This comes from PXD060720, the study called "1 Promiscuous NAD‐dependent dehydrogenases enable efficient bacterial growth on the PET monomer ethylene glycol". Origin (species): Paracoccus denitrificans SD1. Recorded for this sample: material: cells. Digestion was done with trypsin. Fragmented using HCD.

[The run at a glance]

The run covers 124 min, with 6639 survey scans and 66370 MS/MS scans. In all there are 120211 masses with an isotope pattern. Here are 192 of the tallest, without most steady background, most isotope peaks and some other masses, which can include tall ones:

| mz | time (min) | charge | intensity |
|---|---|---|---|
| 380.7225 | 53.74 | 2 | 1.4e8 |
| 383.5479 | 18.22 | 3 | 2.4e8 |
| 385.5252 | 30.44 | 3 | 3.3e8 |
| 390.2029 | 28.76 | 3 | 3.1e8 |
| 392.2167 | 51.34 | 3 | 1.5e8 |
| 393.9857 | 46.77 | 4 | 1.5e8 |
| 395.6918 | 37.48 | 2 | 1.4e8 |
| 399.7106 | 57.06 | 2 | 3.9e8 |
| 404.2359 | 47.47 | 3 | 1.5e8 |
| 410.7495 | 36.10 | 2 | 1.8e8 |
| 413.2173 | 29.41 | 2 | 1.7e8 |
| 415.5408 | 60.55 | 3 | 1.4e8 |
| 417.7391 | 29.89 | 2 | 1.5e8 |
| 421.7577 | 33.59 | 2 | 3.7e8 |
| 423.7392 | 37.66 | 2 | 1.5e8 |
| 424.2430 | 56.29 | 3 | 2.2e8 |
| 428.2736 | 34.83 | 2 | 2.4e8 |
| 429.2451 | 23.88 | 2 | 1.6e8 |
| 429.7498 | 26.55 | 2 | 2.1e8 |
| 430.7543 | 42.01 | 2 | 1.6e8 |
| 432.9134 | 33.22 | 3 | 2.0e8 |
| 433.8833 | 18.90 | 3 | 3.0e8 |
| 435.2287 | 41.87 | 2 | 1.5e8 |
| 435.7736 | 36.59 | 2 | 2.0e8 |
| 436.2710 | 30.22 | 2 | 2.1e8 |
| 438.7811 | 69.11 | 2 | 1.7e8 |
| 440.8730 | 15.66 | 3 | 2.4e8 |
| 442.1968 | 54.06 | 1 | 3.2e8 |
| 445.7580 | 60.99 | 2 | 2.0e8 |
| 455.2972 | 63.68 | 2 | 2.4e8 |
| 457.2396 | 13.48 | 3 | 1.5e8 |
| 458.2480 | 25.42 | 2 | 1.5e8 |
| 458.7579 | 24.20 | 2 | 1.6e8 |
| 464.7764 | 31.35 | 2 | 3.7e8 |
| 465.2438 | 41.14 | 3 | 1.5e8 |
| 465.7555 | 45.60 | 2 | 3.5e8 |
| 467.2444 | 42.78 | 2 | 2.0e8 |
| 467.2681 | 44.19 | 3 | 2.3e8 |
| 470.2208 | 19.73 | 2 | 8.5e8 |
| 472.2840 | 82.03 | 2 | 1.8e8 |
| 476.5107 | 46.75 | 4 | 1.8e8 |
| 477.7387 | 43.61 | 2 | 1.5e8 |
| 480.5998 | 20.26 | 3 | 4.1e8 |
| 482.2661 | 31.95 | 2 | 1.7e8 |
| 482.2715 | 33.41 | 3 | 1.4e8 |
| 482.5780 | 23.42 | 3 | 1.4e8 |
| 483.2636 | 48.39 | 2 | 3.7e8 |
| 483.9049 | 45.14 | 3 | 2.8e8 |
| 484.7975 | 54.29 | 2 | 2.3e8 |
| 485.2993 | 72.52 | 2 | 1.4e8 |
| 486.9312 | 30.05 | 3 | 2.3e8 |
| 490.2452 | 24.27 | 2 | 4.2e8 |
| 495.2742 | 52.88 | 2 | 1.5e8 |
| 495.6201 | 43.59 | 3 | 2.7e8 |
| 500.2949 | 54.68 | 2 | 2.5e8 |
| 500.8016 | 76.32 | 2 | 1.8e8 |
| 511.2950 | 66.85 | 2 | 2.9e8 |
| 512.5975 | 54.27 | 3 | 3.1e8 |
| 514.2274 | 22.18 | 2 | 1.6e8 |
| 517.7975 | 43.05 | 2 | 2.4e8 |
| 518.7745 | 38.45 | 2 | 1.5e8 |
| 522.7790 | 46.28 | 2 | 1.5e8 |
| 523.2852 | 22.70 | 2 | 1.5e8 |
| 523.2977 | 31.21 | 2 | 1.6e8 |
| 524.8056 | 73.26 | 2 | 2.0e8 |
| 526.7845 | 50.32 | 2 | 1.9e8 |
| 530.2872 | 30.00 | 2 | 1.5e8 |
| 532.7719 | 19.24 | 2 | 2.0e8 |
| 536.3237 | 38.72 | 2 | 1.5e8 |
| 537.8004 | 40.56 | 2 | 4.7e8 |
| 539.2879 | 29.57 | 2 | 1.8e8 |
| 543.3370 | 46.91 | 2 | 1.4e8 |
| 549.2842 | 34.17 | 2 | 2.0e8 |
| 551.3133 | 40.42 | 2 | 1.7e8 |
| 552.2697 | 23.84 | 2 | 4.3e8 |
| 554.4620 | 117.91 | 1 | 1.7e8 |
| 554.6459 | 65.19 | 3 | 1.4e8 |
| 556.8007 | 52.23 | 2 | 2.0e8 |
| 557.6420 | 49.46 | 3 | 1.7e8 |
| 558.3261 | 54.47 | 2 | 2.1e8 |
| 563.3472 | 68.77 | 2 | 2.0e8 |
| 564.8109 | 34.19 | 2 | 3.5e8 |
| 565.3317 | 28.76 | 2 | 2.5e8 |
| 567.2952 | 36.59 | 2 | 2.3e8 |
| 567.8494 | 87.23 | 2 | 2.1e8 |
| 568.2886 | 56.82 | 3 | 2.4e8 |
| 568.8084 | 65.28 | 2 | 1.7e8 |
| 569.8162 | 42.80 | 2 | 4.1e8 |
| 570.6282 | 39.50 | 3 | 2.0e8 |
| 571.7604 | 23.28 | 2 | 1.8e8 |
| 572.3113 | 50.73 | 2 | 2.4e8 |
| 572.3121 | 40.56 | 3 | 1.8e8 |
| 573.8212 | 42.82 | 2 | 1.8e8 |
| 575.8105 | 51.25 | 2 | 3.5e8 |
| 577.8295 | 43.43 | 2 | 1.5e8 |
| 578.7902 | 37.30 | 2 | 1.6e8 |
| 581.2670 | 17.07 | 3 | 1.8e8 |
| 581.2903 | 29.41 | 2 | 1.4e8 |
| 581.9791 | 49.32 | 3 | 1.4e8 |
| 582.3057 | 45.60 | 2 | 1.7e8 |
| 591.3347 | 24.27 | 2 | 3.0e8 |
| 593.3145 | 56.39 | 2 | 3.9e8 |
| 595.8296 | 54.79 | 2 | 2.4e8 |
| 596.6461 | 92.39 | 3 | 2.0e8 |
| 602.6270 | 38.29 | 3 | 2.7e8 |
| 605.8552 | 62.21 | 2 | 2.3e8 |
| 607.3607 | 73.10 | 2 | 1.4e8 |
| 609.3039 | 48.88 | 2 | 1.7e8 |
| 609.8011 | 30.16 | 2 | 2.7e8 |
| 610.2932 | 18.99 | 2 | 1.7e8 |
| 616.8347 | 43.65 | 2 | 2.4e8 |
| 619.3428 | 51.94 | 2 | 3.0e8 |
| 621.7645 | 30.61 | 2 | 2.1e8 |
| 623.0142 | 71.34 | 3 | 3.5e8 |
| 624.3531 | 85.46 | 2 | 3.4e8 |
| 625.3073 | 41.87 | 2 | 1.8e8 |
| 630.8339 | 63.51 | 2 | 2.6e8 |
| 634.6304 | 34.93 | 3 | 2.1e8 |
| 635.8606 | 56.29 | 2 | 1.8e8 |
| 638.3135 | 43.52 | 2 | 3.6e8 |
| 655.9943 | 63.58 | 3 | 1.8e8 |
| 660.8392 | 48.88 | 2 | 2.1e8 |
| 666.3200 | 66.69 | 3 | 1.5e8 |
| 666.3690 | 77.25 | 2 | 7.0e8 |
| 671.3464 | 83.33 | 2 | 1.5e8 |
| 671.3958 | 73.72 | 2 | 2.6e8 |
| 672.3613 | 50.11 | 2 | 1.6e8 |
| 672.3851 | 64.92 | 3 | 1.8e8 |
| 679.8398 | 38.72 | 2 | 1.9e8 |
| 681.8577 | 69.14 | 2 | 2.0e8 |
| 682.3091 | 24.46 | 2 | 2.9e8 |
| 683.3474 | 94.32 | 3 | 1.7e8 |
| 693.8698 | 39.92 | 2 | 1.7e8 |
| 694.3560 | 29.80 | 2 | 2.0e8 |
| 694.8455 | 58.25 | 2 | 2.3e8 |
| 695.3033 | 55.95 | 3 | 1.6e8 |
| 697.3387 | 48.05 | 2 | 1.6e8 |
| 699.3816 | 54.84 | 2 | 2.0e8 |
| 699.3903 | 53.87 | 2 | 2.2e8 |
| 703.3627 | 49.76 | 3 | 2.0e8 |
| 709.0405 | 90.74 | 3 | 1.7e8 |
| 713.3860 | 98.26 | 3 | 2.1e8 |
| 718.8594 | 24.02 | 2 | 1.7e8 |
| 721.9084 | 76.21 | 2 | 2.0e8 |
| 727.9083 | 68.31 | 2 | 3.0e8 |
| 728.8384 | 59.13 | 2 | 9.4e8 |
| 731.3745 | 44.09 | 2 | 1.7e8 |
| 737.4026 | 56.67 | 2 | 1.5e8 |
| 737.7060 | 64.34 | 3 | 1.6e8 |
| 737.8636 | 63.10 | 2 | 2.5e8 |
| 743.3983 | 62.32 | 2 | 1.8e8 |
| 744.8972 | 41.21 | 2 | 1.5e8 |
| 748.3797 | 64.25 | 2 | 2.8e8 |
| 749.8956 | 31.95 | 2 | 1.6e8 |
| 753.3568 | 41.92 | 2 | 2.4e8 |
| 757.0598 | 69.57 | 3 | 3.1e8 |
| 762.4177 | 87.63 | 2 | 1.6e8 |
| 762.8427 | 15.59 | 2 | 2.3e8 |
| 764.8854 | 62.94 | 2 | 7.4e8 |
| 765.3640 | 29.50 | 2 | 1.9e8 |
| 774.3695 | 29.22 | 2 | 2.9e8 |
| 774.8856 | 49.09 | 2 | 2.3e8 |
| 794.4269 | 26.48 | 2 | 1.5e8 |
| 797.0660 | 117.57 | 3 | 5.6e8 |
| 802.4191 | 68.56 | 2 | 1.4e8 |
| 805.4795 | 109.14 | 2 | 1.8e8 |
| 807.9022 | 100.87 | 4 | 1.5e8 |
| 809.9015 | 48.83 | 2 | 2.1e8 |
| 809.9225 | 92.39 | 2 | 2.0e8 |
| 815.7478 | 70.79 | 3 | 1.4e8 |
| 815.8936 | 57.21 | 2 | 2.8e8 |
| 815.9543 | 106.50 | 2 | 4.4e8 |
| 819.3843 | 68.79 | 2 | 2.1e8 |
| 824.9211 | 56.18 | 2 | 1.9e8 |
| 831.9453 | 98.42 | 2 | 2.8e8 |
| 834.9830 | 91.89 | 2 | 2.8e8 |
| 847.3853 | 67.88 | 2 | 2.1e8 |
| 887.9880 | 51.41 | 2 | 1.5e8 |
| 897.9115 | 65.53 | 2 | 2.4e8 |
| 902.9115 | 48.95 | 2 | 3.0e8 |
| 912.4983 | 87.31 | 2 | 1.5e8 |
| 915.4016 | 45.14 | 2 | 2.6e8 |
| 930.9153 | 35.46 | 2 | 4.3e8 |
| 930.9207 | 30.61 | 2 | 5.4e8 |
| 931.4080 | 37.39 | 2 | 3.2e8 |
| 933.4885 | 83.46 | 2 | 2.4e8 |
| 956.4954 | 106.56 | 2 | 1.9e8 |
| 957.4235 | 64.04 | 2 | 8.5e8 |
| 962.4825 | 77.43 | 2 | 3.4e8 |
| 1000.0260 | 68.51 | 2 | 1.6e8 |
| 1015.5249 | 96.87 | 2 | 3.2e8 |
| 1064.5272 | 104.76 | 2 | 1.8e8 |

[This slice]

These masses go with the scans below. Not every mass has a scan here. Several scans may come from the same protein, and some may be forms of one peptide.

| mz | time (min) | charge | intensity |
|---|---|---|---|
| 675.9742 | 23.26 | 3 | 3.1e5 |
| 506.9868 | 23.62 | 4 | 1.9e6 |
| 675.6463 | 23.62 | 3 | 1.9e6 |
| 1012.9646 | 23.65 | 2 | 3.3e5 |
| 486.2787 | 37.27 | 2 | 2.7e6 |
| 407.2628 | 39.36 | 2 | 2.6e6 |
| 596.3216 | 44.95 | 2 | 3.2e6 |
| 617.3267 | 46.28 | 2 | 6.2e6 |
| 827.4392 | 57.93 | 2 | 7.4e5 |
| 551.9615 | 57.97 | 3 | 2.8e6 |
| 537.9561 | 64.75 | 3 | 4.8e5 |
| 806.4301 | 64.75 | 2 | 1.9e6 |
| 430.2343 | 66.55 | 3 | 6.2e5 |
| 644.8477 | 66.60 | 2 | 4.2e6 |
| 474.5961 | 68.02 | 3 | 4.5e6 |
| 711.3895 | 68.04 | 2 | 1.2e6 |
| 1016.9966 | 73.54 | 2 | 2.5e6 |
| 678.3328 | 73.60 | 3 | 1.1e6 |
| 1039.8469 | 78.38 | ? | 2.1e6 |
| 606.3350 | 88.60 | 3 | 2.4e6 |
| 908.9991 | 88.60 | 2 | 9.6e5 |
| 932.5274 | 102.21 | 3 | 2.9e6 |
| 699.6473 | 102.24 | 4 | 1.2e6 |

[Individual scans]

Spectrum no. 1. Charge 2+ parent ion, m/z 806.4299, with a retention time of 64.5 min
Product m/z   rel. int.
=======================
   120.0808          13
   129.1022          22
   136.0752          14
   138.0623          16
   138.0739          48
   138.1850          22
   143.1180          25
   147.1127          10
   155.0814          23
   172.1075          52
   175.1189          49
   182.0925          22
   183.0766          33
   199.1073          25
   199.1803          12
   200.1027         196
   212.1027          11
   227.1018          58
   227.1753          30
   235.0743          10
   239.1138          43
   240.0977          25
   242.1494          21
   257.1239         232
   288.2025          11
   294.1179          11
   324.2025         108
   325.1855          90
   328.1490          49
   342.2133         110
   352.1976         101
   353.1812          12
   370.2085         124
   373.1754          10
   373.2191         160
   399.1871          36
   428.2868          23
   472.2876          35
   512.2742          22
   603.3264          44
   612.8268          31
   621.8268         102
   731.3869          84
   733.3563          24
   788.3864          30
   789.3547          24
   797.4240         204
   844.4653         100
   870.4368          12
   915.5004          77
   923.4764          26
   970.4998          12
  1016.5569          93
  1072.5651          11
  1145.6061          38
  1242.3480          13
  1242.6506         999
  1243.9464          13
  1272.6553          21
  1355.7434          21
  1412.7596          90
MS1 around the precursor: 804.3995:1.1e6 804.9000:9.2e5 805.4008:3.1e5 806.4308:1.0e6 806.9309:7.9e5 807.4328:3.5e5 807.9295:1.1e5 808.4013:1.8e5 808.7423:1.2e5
Identified fragments:
175.1189: y_1
373.2191: y_3
472.2876: y_4
603.3264: y_5
731.3869: y_6
844.4653: y_7
915.5004: y_8
1016.5569: y_9
1145.6061: y_10
1242.6506: y_11
621.8268: y_11++
1355.7434: y_12
1412.7596: y_13
200.1027: b_2
257.1239: b_3
370.2085: b_4
612.8268: y_11-H2O++
182.0925: b_2-H2O
183.0766: b_2-NH3
239.1138: b_3-H2O
240.0977: b_3-NH3
352.1976: b_4-H2O
353.1812: b_4-NH3
172.1075: a_2
342.2133: a_4
797.4240: parent-H2O++
199.1073: internal PT
227.1018: internal PE
242.1494: internal IQ
328.1490: internal PET
399.1871: internal PETA
512.2742: internal PETAI
Sequence: QAGLPETAIQMVPTR, 0.99
Source protein: Gamma-glutamyl phosphate reductase (proA, A1BAM3)

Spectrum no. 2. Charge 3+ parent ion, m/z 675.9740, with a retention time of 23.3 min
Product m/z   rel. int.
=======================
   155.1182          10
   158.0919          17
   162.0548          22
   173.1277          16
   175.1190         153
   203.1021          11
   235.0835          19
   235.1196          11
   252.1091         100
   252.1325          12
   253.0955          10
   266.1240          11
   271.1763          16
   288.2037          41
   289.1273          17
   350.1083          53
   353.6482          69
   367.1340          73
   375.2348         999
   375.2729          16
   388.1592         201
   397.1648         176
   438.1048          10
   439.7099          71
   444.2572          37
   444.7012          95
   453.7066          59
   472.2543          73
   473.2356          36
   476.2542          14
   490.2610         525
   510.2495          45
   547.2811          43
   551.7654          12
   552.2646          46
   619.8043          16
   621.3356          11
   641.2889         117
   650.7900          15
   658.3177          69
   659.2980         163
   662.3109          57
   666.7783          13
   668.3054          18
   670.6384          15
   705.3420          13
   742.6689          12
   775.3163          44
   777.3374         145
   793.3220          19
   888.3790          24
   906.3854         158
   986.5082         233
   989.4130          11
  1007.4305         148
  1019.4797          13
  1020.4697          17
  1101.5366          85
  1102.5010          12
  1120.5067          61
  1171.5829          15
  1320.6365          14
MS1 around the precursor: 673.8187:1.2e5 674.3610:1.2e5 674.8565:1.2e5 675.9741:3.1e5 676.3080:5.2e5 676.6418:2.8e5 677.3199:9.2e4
Identified fragments:
175.1190: y_1
547.2811: y_5
662.3109: y_6
777.3374: y_7
906.3854: y_8
1007.4305: y_9
1120.5067: y_10
1320.6365: y_12
289.1273: b_6++
353.6482: b_7++
793.3220: b_8
397.1648: b_8++
453.7066: b_9++
1019.4797: b_10
510.2495: b_10++
158.0919: y_1-NH3
989.4130: y_9-H2O
1102.5010: y_10-H2O
775.3163: b_8-H2O
388.1592: b_8-H2O++
444.7012: b_9-H2O++
551.7654: b_11-H2O++
Sequence: HGSGHTESILTEN(+0.98)DATAER, 0.99
Source protein: Gamma-glutamyl phosphate reductase (proA, A1BAM3)

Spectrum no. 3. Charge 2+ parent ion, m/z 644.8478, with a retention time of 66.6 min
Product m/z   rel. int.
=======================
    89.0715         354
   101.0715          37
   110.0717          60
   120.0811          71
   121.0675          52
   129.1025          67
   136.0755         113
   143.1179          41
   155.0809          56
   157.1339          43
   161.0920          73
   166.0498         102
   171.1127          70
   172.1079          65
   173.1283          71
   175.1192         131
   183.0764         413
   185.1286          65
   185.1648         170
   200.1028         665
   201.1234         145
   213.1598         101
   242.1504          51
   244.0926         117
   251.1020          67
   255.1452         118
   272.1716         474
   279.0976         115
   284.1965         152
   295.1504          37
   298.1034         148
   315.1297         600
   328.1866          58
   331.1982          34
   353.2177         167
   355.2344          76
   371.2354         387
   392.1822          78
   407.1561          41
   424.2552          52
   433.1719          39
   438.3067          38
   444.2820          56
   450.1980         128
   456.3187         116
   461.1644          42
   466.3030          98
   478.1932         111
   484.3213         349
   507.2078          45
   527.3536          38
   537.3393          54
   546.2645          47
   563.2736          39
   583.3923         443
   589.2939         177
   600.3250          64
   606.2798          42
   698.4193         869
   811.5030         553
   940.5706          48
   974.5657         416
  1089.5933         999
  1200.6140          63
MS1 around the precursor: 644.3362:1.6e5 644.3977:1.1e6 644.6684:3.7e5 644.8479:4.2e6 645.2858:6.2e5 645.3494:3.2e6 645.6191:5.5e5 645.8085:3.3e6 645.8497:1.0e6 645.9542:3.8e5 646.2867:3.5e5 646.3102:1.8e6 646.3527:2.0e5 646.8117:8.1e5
Identified fragments:
175.1192: y_1
272.1716: y_2
484.3213: y_4
583.3923: y_5
698.4193: y_6
811.5030: y_7
974.5657: y_8
1089.5933: y_9
200.1028: b_2
315.1297: b_3
478.1932: b_4
255.1452: y_2-NH3
600.3250: y_10-H2O++
183.0764: b_2-NH3
298.1034: b_3-NH3
461.1644: b_4-NH3
172.1079: a_2
450.1980: a_4
185.1648: internal VI-CO
213.1598: internal VI
244.0926: internal QD
251.1020: internal DY-CO
279.0976: internal DY
328.1866: internal IDV
392.1822: internal DYI
407.1561: internal QDY
507.2078: internal DYID
101.0715: Imm-Q
136.0755: Imm-Y
Sequence: AQDYIDVIVPR, 0.99
Source protein: Gamma-glutamyl phosphate reductase (proA, A1BAM3)

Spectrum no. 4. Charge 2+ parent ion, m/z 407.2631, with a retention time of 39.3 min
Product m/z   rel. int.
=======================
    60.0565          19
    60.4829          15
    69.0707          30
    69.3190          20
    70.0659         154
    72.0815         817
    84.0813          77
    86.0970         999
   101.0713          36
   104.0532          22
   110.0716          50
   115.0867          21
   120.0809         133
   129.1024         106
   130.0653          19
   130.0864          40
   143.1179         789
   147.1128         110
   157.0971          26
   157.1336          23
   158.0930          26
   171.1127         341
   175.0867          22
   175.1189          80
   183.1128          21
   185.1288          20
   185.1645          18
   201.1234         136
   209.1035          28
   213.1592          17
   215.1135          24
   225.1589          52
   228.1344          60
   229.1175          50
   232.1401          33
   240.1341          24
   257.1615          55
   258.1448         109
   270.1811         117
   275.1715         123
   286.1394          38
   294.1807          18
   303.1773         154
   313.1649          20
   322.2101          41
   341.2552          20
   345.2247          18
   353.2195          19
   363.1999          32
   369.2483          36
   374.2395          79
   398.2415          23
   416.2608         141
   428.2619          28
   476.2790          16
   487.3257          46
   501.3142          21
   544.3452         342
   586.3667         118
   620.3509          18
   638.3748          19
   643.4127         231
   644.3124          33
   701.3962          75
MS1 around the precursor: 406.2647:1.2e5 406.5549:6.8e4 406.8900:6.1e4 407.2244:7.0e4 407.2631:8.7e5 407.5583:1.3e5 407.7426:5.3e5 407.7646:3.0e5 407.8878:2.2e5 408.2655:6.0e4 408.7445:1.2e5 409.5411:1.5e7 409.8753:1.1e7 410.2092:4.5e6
Identified fragments:
147.1128: y_1
275.1715: y_2
374.2395: y_3
487.3257: y_4
544.3452: y_5
643.4127: y_6
322.2101: y_6++
171.1127: b_2
270.1811: b_3
129.1024: y_1-H2O
130.0864: y_1-NH3
257.1615: y_2-H2O
258.1448: y_2-NH3
143.1179: a_2
157.0971: internal VG
185.1645: internal LV-CO
213.1592: internal LV
228.1344: internal VQ
369.2483: internal VGLV
398.2415: internal GLVQ
72.0815: Imm-V
84.0813: Imm-K-NH3
86.0970: Imm-L/I
101.0713: Imm-Q
Sequence: GLVGLVQK, 0.99
Source protein: Gamma-glutamyl phosphate reductase (proA, A1BAM3)

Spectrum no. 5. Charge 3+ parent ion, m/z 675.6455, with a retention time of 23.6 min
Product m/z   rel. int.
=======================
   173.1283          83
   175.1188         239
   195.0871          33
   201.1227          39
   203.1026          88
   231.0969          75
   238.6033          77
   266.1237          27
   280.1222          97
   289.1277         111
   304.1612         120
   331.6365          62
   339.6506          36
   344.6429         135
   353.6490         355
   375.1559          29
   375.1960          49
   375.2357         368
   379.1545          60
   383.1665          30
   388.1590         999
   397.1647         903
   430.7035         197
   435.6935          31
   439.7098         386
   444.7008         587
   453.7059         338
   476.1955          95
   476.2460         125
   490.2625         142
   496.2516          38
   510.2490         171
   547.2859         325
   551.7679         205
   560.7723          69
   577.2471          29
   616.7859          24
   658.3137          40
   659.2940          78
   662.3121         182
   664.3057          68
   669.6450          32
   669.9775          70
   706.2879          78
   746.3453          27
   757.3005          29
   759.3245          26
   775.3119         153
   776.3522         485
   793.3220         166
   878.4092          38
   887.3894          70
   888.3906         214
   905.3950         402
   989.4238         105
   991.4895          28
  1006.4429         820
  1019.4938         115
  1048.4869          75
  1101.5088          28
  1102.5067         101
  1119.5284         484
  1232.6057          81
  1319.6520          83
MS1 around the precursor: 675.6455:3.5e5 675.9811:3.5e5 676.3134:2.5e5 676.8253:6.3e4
Relative to scan 2, this peptide measures about 0.99 Da lighter. Shared peaks include scan 2's b_8, b_8++, b_9++, b_10, b_10++, y_1, y_5 and y_6. Moved by the same mass: scan 2's y_7 to 776.3522, y_8 to 905.3950, y_9 to 1006.4429, y_10 to 1119.5284, y_12 to 1319.6520.
Identified fragments:
175.1188: y_1
304.1612: y_2
375.1960: y_3
476.2460: y_4
547.2859: y_5
662.3121: y_6
776.3522: y_7
905.3950: y_8
1006.4429: y_9
1119.5284: y_10
1232.6057: y_11
1319.6520: y_12
195.0871: b_2
476.1955: b_5
238.6033: b_5++
577.2471: b_6
289.1277: b_6++
706.2879: b_7
353.6490: b_7++
793.3220: b_8
397.1647: b_8++
453.7059: b_9++
1019.4938: b_10
510.2490: b_10++
560.7723: b_11++
759.3245: y_7-NH3
887.3894: y_8-H2O
989.4238: y_9-NH3
1101.5088: y_10-H2O
280.1222: b_6-H2O++
344.6429: b_7-H2O++
775.3119: b_8-H2O
388.1590: b_8-H2O++
888.3906: b_9-H2O
444.7008: b_9-H2O++
551.7679: b_11-H2O++
991.4895: a_10
669.6450: parent-H2O+++
669.9775: parent-NH3+++
173.1283: internal SI-CO
201.1227: internal SI
203.1026: internal TE-CO
231.0969: internal TE
383.1665: internal SGHT
Sequence: HGSGHTESILTENDATAER, 0.99
Source protein: Gamma-glutamyl phosphate reductase (proA, A1BAM3)

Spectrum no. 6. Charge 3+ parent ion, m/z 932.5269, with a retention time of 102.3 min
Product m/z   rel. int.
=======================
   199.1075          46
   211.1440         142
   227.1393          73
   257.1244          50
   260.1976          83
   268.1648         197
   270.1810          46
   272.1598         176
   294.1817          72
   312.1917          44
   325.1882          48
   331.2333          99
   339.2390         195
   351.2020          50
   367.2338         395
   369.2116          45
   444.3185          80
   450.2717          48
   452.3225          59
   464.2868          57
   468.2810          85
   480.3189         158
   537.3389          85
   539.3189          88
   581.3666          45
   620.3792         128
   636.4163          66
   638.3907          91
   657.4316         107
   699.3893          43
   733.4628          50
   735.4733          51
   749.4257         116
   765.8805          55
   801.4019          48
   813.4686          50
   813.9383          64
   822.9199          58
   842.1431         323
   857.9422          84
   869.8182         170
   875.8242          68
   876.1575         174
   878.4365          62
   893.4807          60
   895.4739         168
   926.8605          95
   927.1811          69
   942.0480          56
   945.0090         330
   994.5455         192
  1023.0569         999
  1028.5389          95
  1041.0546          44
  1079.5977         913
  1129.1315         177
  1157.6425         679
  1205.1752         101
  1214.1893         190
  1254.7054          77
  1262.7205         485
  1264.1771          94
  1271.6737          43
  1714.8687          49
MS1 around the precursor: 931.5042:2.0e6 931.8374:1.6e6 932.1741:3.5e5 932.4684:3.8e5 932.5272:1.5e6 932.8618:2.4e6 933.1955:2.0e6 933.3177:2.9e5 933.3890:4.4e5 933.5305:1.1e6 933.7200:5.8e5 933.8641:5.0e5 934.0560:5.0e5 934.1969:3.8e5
Identified fragments:
260.1976: y_2
331.2333: y_3
444.3185: y_4
657.4316: y_7
1157.6425: y_12
1254.7054: y_13
749.4257: y_15++
813.9383: y_16++
895.4739: y_17++
945.0090: y_18++
994.5455: y_19++
1023.0569: y_20++
1079.5977: y_21++
1129.1315: y_22++
1214.1893: y_24++
1262.7205: y_25++
842.1431: y_25+++
875.8242: y_26+++
272.1598: b_3
369.2116: b_4
539.3189: b_6
638.3907: b_7
1205.1752: y_24-H2O++
351.2020: b_4-H2O
464.2868: b_5-H2O
620.3792: b_7-H2O
733.4628: b_8-H2O
926.8605: parent-NH3+++
199.1075: internal TP
211.1440: internal PL
268.1648: internal PLG
270.1810: internal LGV
294.1817: internal TPL-H2O
312.1917: internal TPL
367.2338: internal PLGV
480.3189: internal PLGVI
537.3389: internal PLGVIG
876.1575: y_26+++ 13C
Sequence: VATPLGVIGVVYESRPNVTADAAALALK, 0.99
Source protein: Gamma-glutamyl phosphate reductase (proA, A1BAM3)

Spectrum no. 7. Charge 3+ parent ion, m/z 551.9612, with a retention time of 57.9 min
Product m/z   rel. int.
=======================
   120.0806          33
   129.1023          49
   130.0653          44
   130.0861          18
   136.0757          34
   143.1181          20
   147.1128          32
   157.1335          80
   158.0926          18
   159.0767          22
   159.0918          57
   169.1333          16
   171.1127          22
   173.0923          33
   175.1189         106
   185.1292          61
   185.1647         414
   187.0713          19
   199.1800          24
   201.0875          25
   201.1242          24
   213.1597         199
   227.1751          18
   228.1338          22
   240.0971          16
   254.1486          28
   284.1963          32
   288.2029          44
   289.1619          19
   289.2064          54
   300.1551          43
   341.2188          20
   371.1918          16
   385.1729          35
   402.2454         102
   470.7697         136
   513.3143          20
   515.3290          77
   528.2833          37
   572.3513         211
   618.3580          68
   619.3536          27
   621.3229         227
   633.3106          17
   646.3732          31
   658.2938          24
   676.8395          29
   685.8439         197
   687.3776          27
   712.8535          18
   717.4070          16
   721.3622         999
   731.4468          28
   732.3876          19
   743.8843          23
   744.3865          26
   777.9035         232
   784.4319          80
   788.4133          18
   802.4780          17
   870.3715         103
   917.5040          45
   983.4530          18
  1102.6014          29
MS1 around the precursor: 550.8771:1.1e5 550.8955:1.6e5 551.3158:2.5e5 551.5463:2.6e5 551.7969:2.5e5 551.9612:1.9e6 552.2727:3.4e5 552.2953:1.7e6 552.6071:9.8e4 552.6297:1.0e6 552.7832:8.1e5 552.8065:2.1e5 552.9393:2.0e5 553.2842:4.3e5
Identified fragments:
175.1189: y_1
288.2029: y_2
402.2454: y_3
515.3290: y_4
572.3513: y_5
687.3776: y_6
784.4319: y_7
470.7697: y_8++
528.2833: y_9++
621.3229: y_10++
685.8439: y_11++
721.3622: y_12++
777.9035: y_13++
213.1597: b_2
284.1963: b_3
158.0926: y_1-NH3
676.8395: y_11-H2O++
712.8535: y_12-NH3++
185.1647: a_2
143.1181: internal GL-CO
157.1335: internal LA-CO
171.1127: internal GL
173.0923: internal AE-CO
185.1292: internal LA
201.0875: internal AE
228.1338: internal LN
341.2188: internal LNI
159.0918: Imm-W
Sequence: VLAEWDRPN(+0.98)GLNIR, 0.99
Source protein: Gamma-glutamyl phosphate reductase (proA, A1BAM3)

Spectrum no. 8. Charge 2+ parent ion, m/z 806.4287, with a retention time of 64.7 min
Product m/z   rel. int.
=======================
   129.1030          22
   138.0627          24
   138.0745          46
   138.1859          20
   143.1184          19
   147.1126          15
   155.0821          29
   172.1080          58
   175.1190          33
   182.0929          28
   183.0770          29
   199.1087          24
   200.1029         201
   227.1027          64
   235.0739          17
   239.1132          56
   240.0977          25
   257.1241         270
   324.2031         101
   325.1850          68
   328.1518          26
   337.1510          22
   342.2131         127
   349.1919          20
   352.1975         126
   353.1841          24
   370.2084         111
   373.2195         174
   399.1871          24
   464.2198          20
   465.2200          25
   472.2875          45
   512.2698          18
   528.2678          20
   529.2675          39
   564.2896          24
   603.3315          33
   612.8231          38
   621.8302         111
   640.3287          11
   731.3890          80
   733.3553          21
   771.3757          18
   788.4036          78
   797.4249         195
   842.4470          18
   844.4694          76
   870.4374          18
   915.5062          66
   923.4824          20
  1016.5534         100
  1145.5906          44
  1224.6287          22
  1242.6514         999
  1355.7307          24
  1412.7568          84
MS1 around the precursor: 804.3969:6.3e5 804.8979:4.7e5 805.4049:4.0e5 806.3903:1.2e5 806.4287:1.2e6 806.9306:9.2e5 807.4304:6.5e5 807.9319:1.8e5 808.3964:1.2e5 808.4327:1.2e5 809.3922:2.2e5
Same precursor as scan 1 and at about the same time. Recurring here: scan 1's y_7, y_8, y_9, y_10, y_11, y_11++, y_12 and y_13.
Identified fragments:
175.1190: y_1
373.2195: y_3
472.2875: y_4
603.3315: y_5
731.3890: y_6
844.4694: y_7
915.5062: y_8
1016.5534: y_9
1145.5906: y_10
1242.6514: y_11
621.8302: y_11++
1355.7307: y_12
1412.7568: y_13
200.1029: b_2
257.1241: b_3
370.2084: b_4
612.8231: y_11-H2O++
182.0929: b_2-H2O
183.0770: b_2-NH3
239.1132: b_3-H2O
240.0977: b_3-NH3
352.1975: b_4-H2O
353.1841: b_4-NH3
172.1080: a_2
342.2131: a_4
797.4249: parent-H2O++
199.1087: internal PT
227.1027: internal PE
328.1518: internal PET
399.1871: internal PETA
512.2698: internal PETAI
640.3287: internal PETAIQ
Sequence: QAGLPETAIQMVPTR, 0.99
Source protein: Gamma-glutamyl phosphate reductase (proA, A1BAM3)

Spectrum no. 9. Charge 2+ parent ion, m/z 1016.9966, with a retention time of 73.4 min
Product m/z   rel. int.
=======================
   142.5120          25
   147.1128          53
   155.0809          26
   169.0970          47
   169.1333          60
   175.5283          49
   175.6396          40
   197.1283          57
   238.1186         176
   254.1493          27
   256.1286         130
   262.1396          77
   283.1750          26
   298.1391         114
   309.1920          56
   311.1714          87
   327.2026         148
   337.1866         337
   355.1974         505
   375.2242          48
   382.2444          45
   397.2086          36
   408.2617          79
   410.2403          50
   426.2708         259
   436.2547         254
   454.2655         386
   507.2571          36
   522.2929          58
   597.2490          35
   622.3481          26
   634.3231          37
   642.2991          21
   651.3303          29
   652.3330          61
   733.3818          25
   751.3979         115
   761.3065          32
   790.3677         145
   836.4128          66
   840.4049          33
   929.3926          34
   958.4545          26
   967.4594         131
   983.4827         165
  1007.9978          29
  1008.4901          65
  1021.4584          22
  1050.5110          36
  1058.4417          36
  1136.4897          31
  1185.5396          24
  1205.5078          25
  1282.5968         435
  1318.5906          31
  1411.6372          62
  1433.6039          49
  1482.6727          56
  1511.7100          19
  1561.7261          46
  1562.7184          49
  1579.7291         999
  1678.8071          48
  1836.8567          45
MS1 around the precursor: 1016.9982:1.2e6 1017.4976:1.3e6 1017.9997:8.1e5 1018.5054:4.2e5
Identified fragments:
147.1128: y_1
262.1396: y_2
375.2242: y_3
522.2929: y_4
651.3303: y_5
836.4128: y_7
983.4827: y_8
1185.5396: y_10
1282.5968: y_11
1411.6372: y_12
1482.6727: y_13
1579.7291: y_14
790.3677: y_14++
1678.8071: y_15
1836.8567: y_17
967.4594: y_18++
197.1283: b_2
254.1493: b_3
355.1974: b_4
454.2655: b_5
622.3481: b_7
751.3979: b_8
1050.5110: b_11
1511.7100: b_15
1561.7261: y_14-H2O
958.4545: y_18-H2O++
337.1866: b_4-H2O
436.2547: b_5-H2O
733.3818: b_8-H2O
169.1333: a_2
327.2026: a_4
426.2708: a_5
1007.9978: parent-H2O++
1008.4901: parent-NH3++
155.0809: internal PG
169.0970: internal PA
238.1186: internal PGT-H2O
256.1286: internal PGT
298.1391: internal PAE
397.2086: internal VPAE
597.2490: internal PAEPSD
1562.7184: y_14-H2O 13C
Sequence: VPGTVPAEPSDFGQEFLDK, 0.99
Source protein: Gamma-glutamyl phosphate reductase (proA, A1BAM3)

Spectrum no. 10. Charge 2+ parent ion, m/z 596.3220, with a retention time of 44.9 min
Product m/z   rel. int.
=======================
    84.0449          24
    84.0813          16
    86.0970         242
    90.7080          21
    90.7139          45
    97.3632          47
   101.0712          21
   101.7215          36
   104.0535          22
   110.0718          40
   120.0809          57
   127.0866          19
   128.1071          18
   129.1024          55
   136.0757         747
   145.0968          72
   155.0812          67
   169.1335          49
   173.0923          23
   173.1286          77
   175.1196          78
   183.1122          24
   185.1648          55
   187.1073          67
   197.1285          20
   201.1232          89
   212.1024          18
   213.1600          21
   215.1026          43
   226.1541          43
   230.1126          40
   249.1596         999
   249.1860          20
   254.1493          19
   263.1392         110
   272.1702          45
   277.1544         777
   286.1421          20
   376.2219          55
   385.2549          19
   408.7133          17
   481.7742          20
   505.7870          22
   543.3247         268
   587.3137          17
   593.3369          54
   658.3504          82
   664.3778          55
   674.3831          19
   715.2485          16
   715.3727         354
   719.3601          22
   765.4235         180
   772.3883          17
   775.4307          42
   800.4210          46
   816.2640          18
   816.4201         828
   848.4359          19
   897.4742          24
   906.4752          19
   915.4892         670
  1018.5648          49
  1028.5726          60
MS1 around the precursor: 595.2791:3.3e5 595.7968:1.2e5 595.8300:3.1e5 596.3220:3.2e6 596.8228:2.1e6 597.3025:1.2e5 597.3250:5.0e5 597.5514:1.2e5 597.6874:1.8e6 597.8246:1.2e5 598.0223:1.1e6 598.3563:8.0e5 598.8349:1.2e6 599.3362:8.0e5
Identified fragments:
272.1702: y_2
385.2549: y_3
543.3247: y_5
658.3504: y_6
715.3727: y_7
816.4201: y_8
408.7133: y_8++
915.4892: y_9
1028.5726: y_10
277.1544: b_2
376.2219: b_3
897.4742: y_9-H2O
505.7870: y_10-H2O++
249.1596: a_2
587.3137: parent-H2O++
173.1286: internal VT-CO
183.1122: internal VT-H2O
185.1648: internal LV-CO
201.1232: internal VT
213.1600: internal LV
86.0970: Imm-L/I
136.0757: Imm-Y
Sequence: YLVTGDGTIRP, 0.99
Source protein: Gamma-glutamyl phosphate reductase (proA, A1BAM3)

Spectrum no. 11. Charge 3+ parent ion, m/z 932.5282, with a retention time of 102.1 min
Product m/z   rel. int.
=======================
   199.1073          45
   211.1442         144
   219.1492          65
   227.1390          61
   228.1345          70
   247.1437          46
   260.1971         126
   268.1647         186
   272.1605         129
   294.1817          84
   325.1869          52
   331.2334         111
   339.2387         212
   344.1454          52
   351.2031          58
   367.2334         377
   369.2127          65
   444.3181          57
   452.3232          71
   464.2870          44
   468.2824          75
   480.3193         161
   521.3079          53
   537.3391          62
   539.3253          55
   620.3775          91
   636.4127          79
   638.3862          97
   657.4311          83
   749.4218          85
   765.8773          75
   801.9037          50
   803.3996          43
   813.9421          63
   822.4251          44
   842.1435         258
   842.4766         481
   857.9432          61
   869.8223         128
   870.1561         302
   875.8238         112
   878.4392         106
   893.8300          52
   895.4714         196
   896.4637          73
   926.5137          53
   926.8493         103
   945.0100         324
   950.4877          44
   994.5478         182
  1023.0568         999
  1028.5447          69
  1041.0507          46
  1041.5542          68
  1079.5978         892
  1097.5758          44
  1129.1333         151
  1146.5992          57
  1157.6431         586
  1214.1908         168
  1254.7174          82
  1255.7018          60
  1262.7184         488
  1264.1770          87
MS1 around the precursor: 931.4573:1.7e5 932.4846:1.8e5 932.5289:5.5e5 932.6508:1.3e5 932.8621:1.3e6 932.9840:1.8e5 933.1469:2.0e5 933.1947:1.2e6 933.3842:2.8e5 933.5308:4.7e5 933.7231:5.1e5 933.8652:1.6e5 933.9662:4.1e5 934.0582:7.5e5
The same precursor as scan 6 and at about the same time. The peaks in common include that scan's y_19++, y_20++, y_21++, y_22++, y_24++, y_25++, y_25+++ and y_26+++.
Identified fragments:
260.1971: y_2
331.2334: y_3
444.3181: y_4
657.4311: y_7
1157.6431: y_12
1254.7174: y_13
749.4218: y_15++
813.9421: y_16++
895.4714: y_17++
945.0100: y_18++
994.5478: y_19++
1023.0568: y_20++
1079.5978: y_21++
1129.1333: y_22++
1214.1908: y_24++
1262.7184: y_25++
842.1435: y_25+++
875.8238: y_26+++
272.1605: b_3
369.2127: b_4
539.3253: b_6
638.3862: b_7
926.5137: b_18++
351.2031: b_4-H2O
464.2870: b_5-H2O
521.3079: b_6-H2O
620.3775: b_7-H2O
926.8493: parent-NH3+++
199.1073: internal TP
211.1442: internal PL
268.1647: internal PLG
367.2334: internal PLGV
480.3193: internal PLGVI
537.3391: internal PLGVIG
842.4766: y_25+++ 13C
Sequence: VATPLGVIGVVYESRPNVTADAAALALK, 0.99
Source protein: Gamma-glutamyl phosphate reductase (proA, A1BAM3)

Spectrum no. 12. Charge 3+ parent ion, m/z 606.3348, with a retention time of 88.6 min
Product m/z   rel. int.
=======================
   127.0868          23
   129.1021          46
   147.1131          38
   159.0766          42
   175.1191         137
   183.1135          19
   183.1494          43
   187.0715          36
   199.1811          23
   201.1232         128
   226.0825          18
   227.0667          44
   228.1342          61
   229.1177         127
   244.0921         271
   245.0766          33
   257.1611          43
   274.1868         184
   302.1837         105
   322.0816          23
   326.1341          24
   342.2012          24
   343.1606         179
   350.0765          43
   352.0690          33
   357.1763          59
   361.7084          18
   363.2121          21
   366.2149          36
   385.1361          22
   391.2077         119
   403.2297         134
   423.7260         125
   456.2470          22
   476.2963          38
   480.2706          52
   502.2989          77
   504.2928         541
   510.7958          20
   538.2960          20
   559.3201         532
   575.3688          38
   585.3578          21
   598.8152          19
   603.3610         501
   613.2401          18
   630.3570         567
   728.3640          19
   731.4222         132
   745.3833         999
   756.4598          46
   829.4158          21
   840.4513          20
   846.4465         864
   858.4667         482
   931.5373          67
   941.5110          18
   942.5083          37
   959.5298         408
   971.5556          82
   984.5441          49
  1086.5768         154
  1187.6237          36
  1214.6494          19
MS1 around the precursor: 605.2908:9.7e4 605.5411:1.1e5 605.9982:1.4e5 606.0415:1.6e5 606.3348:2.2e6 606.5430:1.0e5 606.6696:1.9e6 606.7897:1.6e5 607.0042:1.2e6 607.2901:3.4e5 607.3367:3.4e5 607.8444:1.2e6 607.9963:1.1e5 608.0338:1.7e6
Identified fragments:
175.1191: y_1
274.1868: y_2
403.2297: y_3
502.2989: y_4
559.3201: y_5
630.3570: y_6
745.3833: y_7
858.4667: y_8
971.5556: y_9
1086.5768: y_10
391.2077: b_4
504.2928: b_5
603.3610: b_6
302.1837: b_6++
731.4222: b_7
366.2149: b_7++
846.4465: b_8
423.7260: b_8++
959.5298: b_9
480.2706: b_9++
257.1611: y_2-NH3
728.3640: y_7-NH3
840.4513: y_8-H2O
598.8152: y_11-H2O++
829.4158: b_8-NH3
941.5110: b_9-H2O
942.5083: b_9-NH3
363.2121: a_4
476.2963: a_5
575.3688: a_6
931.5373: a_9
159.0766: internal DA-CO
187.0715: internal DA
201.1232: internal DL-CO
228.1342: internal VQ
229.1177: internal DL
244.0921: internal QD
342.2012: internal DLL
343.1606: internal VQD
357.1763: internal QDL
456.2470: internal LVQD
Sequence: HGPVLVQDLLDAGVEVR, 0.99
Source protein: Gamma-glutamyl phosphate reductase (proA, A1BAM3)

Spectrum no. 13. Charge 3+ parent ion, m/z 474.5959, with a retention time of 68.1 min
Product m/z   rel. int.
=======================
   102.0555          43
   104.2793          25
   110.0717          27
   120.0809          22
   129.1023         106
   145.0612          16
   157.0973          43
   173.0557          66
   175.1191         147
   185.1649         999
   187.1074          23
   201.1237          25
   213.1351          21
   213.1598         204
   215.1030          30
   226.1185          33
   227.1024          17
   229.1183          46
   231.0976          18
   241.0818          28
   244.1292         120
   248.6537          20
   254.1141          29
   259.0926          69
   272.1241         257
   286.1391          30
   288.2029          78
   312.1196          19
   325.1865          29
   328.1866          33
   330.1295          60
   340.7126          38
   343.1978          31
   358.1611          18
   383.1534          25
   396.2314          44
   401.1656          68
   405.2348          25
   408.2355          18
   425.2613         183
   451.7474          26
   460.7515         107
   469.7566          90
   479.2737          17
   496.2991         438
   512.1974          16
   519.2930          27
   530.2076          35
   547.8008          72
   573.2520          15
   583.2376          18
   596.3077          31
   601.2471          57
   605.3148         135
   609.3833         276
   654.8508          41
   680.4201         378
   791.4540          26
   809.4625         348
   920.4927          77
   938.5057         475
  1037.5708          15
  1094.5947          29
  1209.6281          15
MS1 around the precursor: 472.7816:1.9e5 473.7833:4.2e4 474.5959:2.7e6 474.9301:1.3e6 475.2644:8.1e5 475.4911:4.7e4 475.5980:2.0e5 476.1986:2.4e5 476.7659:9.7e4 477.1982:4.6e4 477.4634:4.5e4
Identified fragments:
175.1191: y_1
288.2029: y_2
425.2613: y_3
213.1351: y_3++
496.2991: y_4
248.6537: y_4++
609.3833: y_5
680.4201: y_6
340.7126: y_6++
809.4625: y_7
405.2348: y_7++
938.5057: y_8
469.7566: y_8++
1037.5708: y_9
519.2930: y_9++
1094.5947: y_10
547.8008: y_10++
1209.6281: y_11
605.3148: y_11++
654.8508: y_12++
213.1598: b_2
328.1866: b_3
408.2355: y_3-NH3
479.2737: y_4-NH3
791.4540: y_7-H2O
396.2314: y_7-H2O++
920.4927: y_8-H2O
460.7515: y_8-H2O++
596.3077: y_11-H2O++
185.1649: a_2
129.1023: internal GV-CO
145.0612: internal DG-CO
157.0973: internal GV
173.0557: internal DG
187.1074: internal VD-CO
201.1237: internal VE-CO
215.1030: internal VD
229.1183: internal VE
231.0976: internal EE-CO
241.0818: internal EE-H2O
259.0926: internal EE
272.1241: internal VDG
286.1391: internal GVE
312.1196: internal EEA-H2O
330.1295: internal EEA
358.1611: internal VEE
401.1656: internal DGVE
102.0555: Imm-E
110.0717: Imm-H
Sequence: LVDGVEEAIAHIR, 0.99
Source protein: Gamma-glutamyl phosphate reductase (proA, A1BAM3)

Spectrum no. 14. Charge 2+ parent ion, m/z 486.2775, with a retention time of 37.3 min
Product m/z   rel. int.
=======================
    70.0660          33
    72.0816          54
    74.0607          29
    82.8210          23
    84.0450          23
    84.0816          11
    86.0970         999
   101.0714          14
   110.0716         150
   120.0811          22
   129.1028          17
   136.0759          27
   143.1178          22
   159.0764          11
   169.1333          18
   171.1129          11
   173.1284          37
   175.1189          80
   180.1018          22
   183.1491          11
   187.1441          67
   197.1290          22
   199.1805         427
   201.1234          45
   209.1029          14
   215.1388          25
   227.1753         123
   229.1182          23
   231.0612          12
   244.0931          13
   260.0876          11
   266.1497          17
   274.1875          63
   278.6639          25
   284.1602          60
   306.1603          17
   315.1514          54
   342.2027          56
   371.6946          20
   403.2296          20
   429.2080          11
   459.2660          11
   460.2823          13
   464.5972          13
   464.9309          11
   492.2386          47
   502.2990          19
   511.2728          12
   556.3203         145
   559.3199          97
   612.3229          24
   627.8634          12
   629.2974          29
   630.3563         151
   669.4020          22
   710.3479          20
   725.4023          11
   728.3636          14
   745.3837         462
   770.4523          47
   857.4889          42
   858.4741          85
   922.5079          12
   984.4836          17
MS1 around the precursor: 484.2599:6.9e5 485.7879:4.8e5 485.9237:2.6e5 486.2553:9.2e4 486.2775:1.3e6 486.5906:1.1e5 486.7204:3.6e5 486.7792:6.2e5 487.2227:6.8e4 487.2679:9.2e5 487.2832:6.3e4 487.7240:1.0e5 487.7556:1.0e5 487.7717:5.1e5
Against scan 12, the neutral mass is about 845.44 Da lighter. Recurring here: that scan's y_1, y_2, y_3, y_4, y_5, y_6, y_7 and y_8.
Identified fragments:
175.1189: y_1
274.1875: y_2
403.2296: y_3
502.2990: y_4
559.3199: y_5
630.3563: y_6
745.3837: y_7
858.4741: y_8
227.1753: b_2
342.2027: b_3
728.3636: y_7-NH3
199.1805: a_2
201.1234: internal LD-CO
229.1182: internal LD
244.0931: internal DAG
72.0816: Imm-V
84.0450: Imm-E-H2O
86.0970: Imm-L/I
Sequence: LLDAGVEVR, 0.99
Source protein: Gamma-glutamyl phosphate reductase (proA, A1BAM3) (or a close relative)

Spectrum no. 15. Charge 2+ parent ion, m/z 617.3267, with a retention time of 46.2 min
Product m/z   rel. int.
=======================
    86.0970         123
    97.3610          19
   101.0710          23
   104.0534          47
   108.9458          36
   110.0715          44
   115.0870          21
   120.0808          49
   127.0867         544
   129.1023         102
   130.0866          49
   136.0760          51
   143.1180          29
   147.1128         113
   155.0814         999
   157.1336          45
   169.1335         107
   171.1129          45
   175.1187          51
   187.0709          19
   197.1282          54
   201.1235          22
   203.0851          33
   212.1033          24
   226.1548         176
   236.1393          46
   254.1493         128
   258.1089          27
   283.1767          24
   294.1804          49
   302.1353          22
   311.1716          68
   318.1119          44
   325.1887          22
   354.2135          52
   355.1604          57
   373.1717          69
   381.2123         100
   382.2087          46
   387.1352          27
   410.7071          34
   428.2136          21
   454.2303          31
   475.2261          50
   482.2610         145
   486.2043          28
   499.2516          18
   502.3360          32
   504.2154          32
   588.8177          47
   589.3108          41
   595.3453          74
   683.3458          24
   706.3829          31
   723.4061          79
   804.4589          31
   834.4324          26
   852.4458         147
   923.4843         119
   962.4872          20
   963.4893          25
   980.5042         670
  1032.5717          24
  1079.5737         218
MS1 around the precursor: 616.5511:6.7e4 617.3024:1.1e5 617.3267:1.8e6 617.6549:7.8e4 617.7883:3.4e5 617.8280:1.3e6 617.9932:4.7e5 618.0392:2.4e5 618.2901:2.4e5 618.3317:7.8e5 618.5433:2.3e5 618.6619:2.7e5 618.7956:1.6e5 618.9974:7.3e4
Identified fragments:
147.1128: y_1
294.1804: y_2
381.2123: y_3
482.2610: y_4
595.3453: y_5
723.4061: y_6
852.4458: y_7
923.4843: y_8
980.5042: y_9
1079.5737: y_10
588.8177: y_11++
155.0814: b_2
254.1493: b_3
311.1716: b_4
382.2087: b_5
129.1023: y_1-H2O
130.0866: y_1-NH3
706.3829: y_6-NH3
834.4324: y_7-H2O
962.4872: y_9-H2O
236.1393: b_3-H2O
127.0867: a_2
226.1548: a_3
283.1767: a_4
354.2135: a_5
169.1335: internal PV-CO
197.1282: internal PV
258.1089: internal EQ
325.1887: internal PVGA
454.2303: internal PVGAE
86.0970: Imm-L/I
101.0710: Imm-Q
120.0808: Imm-F
Sequence: GPVGAEQLTSFK, 0.99
Source protein: Gamma-glutamyl phosphate reductase (proA, A1BAM3)

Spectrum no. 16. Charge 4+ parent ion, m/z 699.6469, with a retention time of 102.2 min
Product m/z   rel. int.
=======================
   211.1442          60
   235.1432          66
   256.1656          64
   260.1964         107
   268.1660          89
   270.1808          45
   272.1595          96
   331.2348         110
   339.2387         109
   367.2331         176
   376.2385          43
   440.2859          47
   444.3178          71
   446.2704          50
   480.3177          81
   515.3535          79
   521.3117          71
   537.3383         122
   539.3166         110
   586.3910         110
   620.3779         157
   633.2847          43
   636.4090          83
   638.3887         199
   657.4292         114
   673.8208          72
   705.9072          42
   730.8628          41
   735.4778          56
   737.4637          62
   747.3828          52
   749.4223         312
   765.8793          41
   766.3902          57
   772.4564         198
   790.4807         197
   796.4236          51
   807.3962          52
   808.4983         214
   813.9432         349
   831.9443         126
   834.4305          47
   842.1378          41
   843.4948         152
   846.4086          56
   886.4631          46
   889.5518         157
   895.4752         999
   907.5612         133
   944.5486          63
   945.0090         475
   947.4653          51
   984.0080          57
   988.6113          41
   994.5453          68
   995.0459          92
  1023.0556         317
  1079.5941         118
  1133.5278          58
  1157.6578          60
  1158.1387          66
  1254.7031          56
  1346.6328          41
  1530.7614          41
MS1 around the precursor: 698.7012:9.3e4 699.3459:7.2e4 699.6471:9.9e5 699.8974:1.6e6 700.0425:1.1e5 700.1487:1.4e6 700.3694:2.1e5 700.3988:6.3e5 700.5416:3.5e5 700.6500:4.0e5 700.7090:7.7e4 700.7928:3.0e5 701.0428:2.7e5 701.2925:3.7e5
Same neutral mass as scan 6, at another charge and at about the same time. The peaks in common include that scan's y_15++, y_16++, y_17++, y_18++, y_19++, y_20++, y_21++ and y_25+++.
Identified fragments:
260.1964: y_2
331.2348: y_3
444.3178: y_4
515.3535: y_5
586.3910: y_6
657.4292: y_7
772.4564: y_8
843.4948: y_9
944.5486: y_10
1157.6578: y_12
1254.7031: y_13
705.9072: y_14++
749.4223: y_15++
813.9432: y_16++
895.4752: y_17++
945.0090: y_18++
994.5453: y_19++
1023.0556: y_20++
1079.5941: y_21++
842.1378: y_25+++
272.1595: b_3
539.3166: b_6
638.3887: b_7
808.4983: b_9
907.5612: b_10
886.4631: y_17-H2O++
521.3117: b_6-H2O
620.3779: b_7-H2O
790.4807: b_9-H2O
889.5518: b_10-H2O
988.6113: b_11-H2O
211.1442: internal PL
256.1656: internal GVV
268.1660: internal PLG
270.1808: internal LGV
367.2331: internal PLGV
480.3177: internal PLGVI
537.3383: internal PLGVIG
995.0459: y_19++ 13C
Sequence: VATPLGVIGVVYESRPNVTADAAALALK, 0.99
Source protein: Gamma-glutamyl phosphate reductase (proA, A1BAM3)

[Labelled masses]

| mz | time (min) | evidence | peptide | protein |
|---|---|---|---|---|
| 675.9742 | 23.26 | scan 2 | HGSGHTESILTEN(+0.98)DATAER | proA |
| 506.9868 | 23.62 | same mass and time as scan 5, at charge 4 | HGSGHTESILTENDATAER | proA |
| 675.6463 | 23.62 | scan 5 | HGSGHTESILTENDATAER | proA |
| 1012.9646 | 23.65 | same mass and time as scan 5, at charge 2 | HGSGHTESILTENDATAER | proA |
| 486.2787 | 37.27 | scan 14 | LLDAGVEVR | proA (or a close relative) |
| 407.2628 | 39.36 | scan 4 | GLVGLVQK | proA |
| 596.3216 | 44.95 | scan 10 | YLVTGDGTIRP | proA |
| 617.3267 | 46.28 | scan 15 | GPVGAEQLTSFK | proA |
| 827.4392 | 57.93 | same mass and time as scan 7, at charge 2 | VLAEWDRPN(+0.98)GLNIR | proA |
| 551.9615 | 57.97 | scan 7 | VLAEWDRPN(+0.98)GLNIR | proA |
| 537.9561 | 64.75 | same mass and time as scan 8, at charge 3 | QAGLPETAIQMVPTR | proA |
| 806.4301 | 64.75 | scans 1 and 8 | QAGLPETAIQMVPTR | proA |
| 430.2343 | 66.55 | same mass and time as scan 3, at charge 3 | AQDYIDVIVPR | proA |
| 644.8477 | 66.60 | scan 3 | AQDYIDVIVPR | proA |
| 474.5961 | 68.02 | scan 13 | LVDGVEEAIAHIR | proA |
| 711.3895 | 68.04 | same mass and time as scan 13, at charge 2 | LVDGVEEAIAHIR | proA |
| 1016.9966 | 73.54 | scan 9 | VPGTVPAEPSDFGQEFLDK | proA |
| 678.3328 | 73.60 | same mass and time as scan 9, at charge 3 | VPGTVPAEPSDFGQEFLDK | proA |
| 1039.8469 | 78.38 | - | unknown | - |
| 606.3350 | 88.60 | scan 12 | HGPVLVQDLLDAGVEVR | proA |
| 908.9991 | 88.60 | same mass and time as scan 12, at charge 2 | HGPVLVQDLLDAGVEVR | proA |
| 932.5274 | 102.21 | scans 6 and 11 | VATPLGVIGVVYESRPNVTADAAALALK | proA |
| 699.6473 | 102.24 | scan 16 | VATPLGVIGVVYESRPNVTADAAALALK | proA |

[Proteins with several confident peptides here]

- Scans 1, 2, 3, 4, 5, 6, 7, 8, 9, 10, 11, 12, 13, 14, 15 and 16: 12 peptides of Gamma-glutamyl phosphate reductase (proA, A1BAM3). These scans cover residues 104-117, 119-146, 176-190, 201-211, 215-222, 280-296, 304-322, 328-340, 342-360 and 401-423 of its 423 residues. 1 of the peptides could also come from a close relative.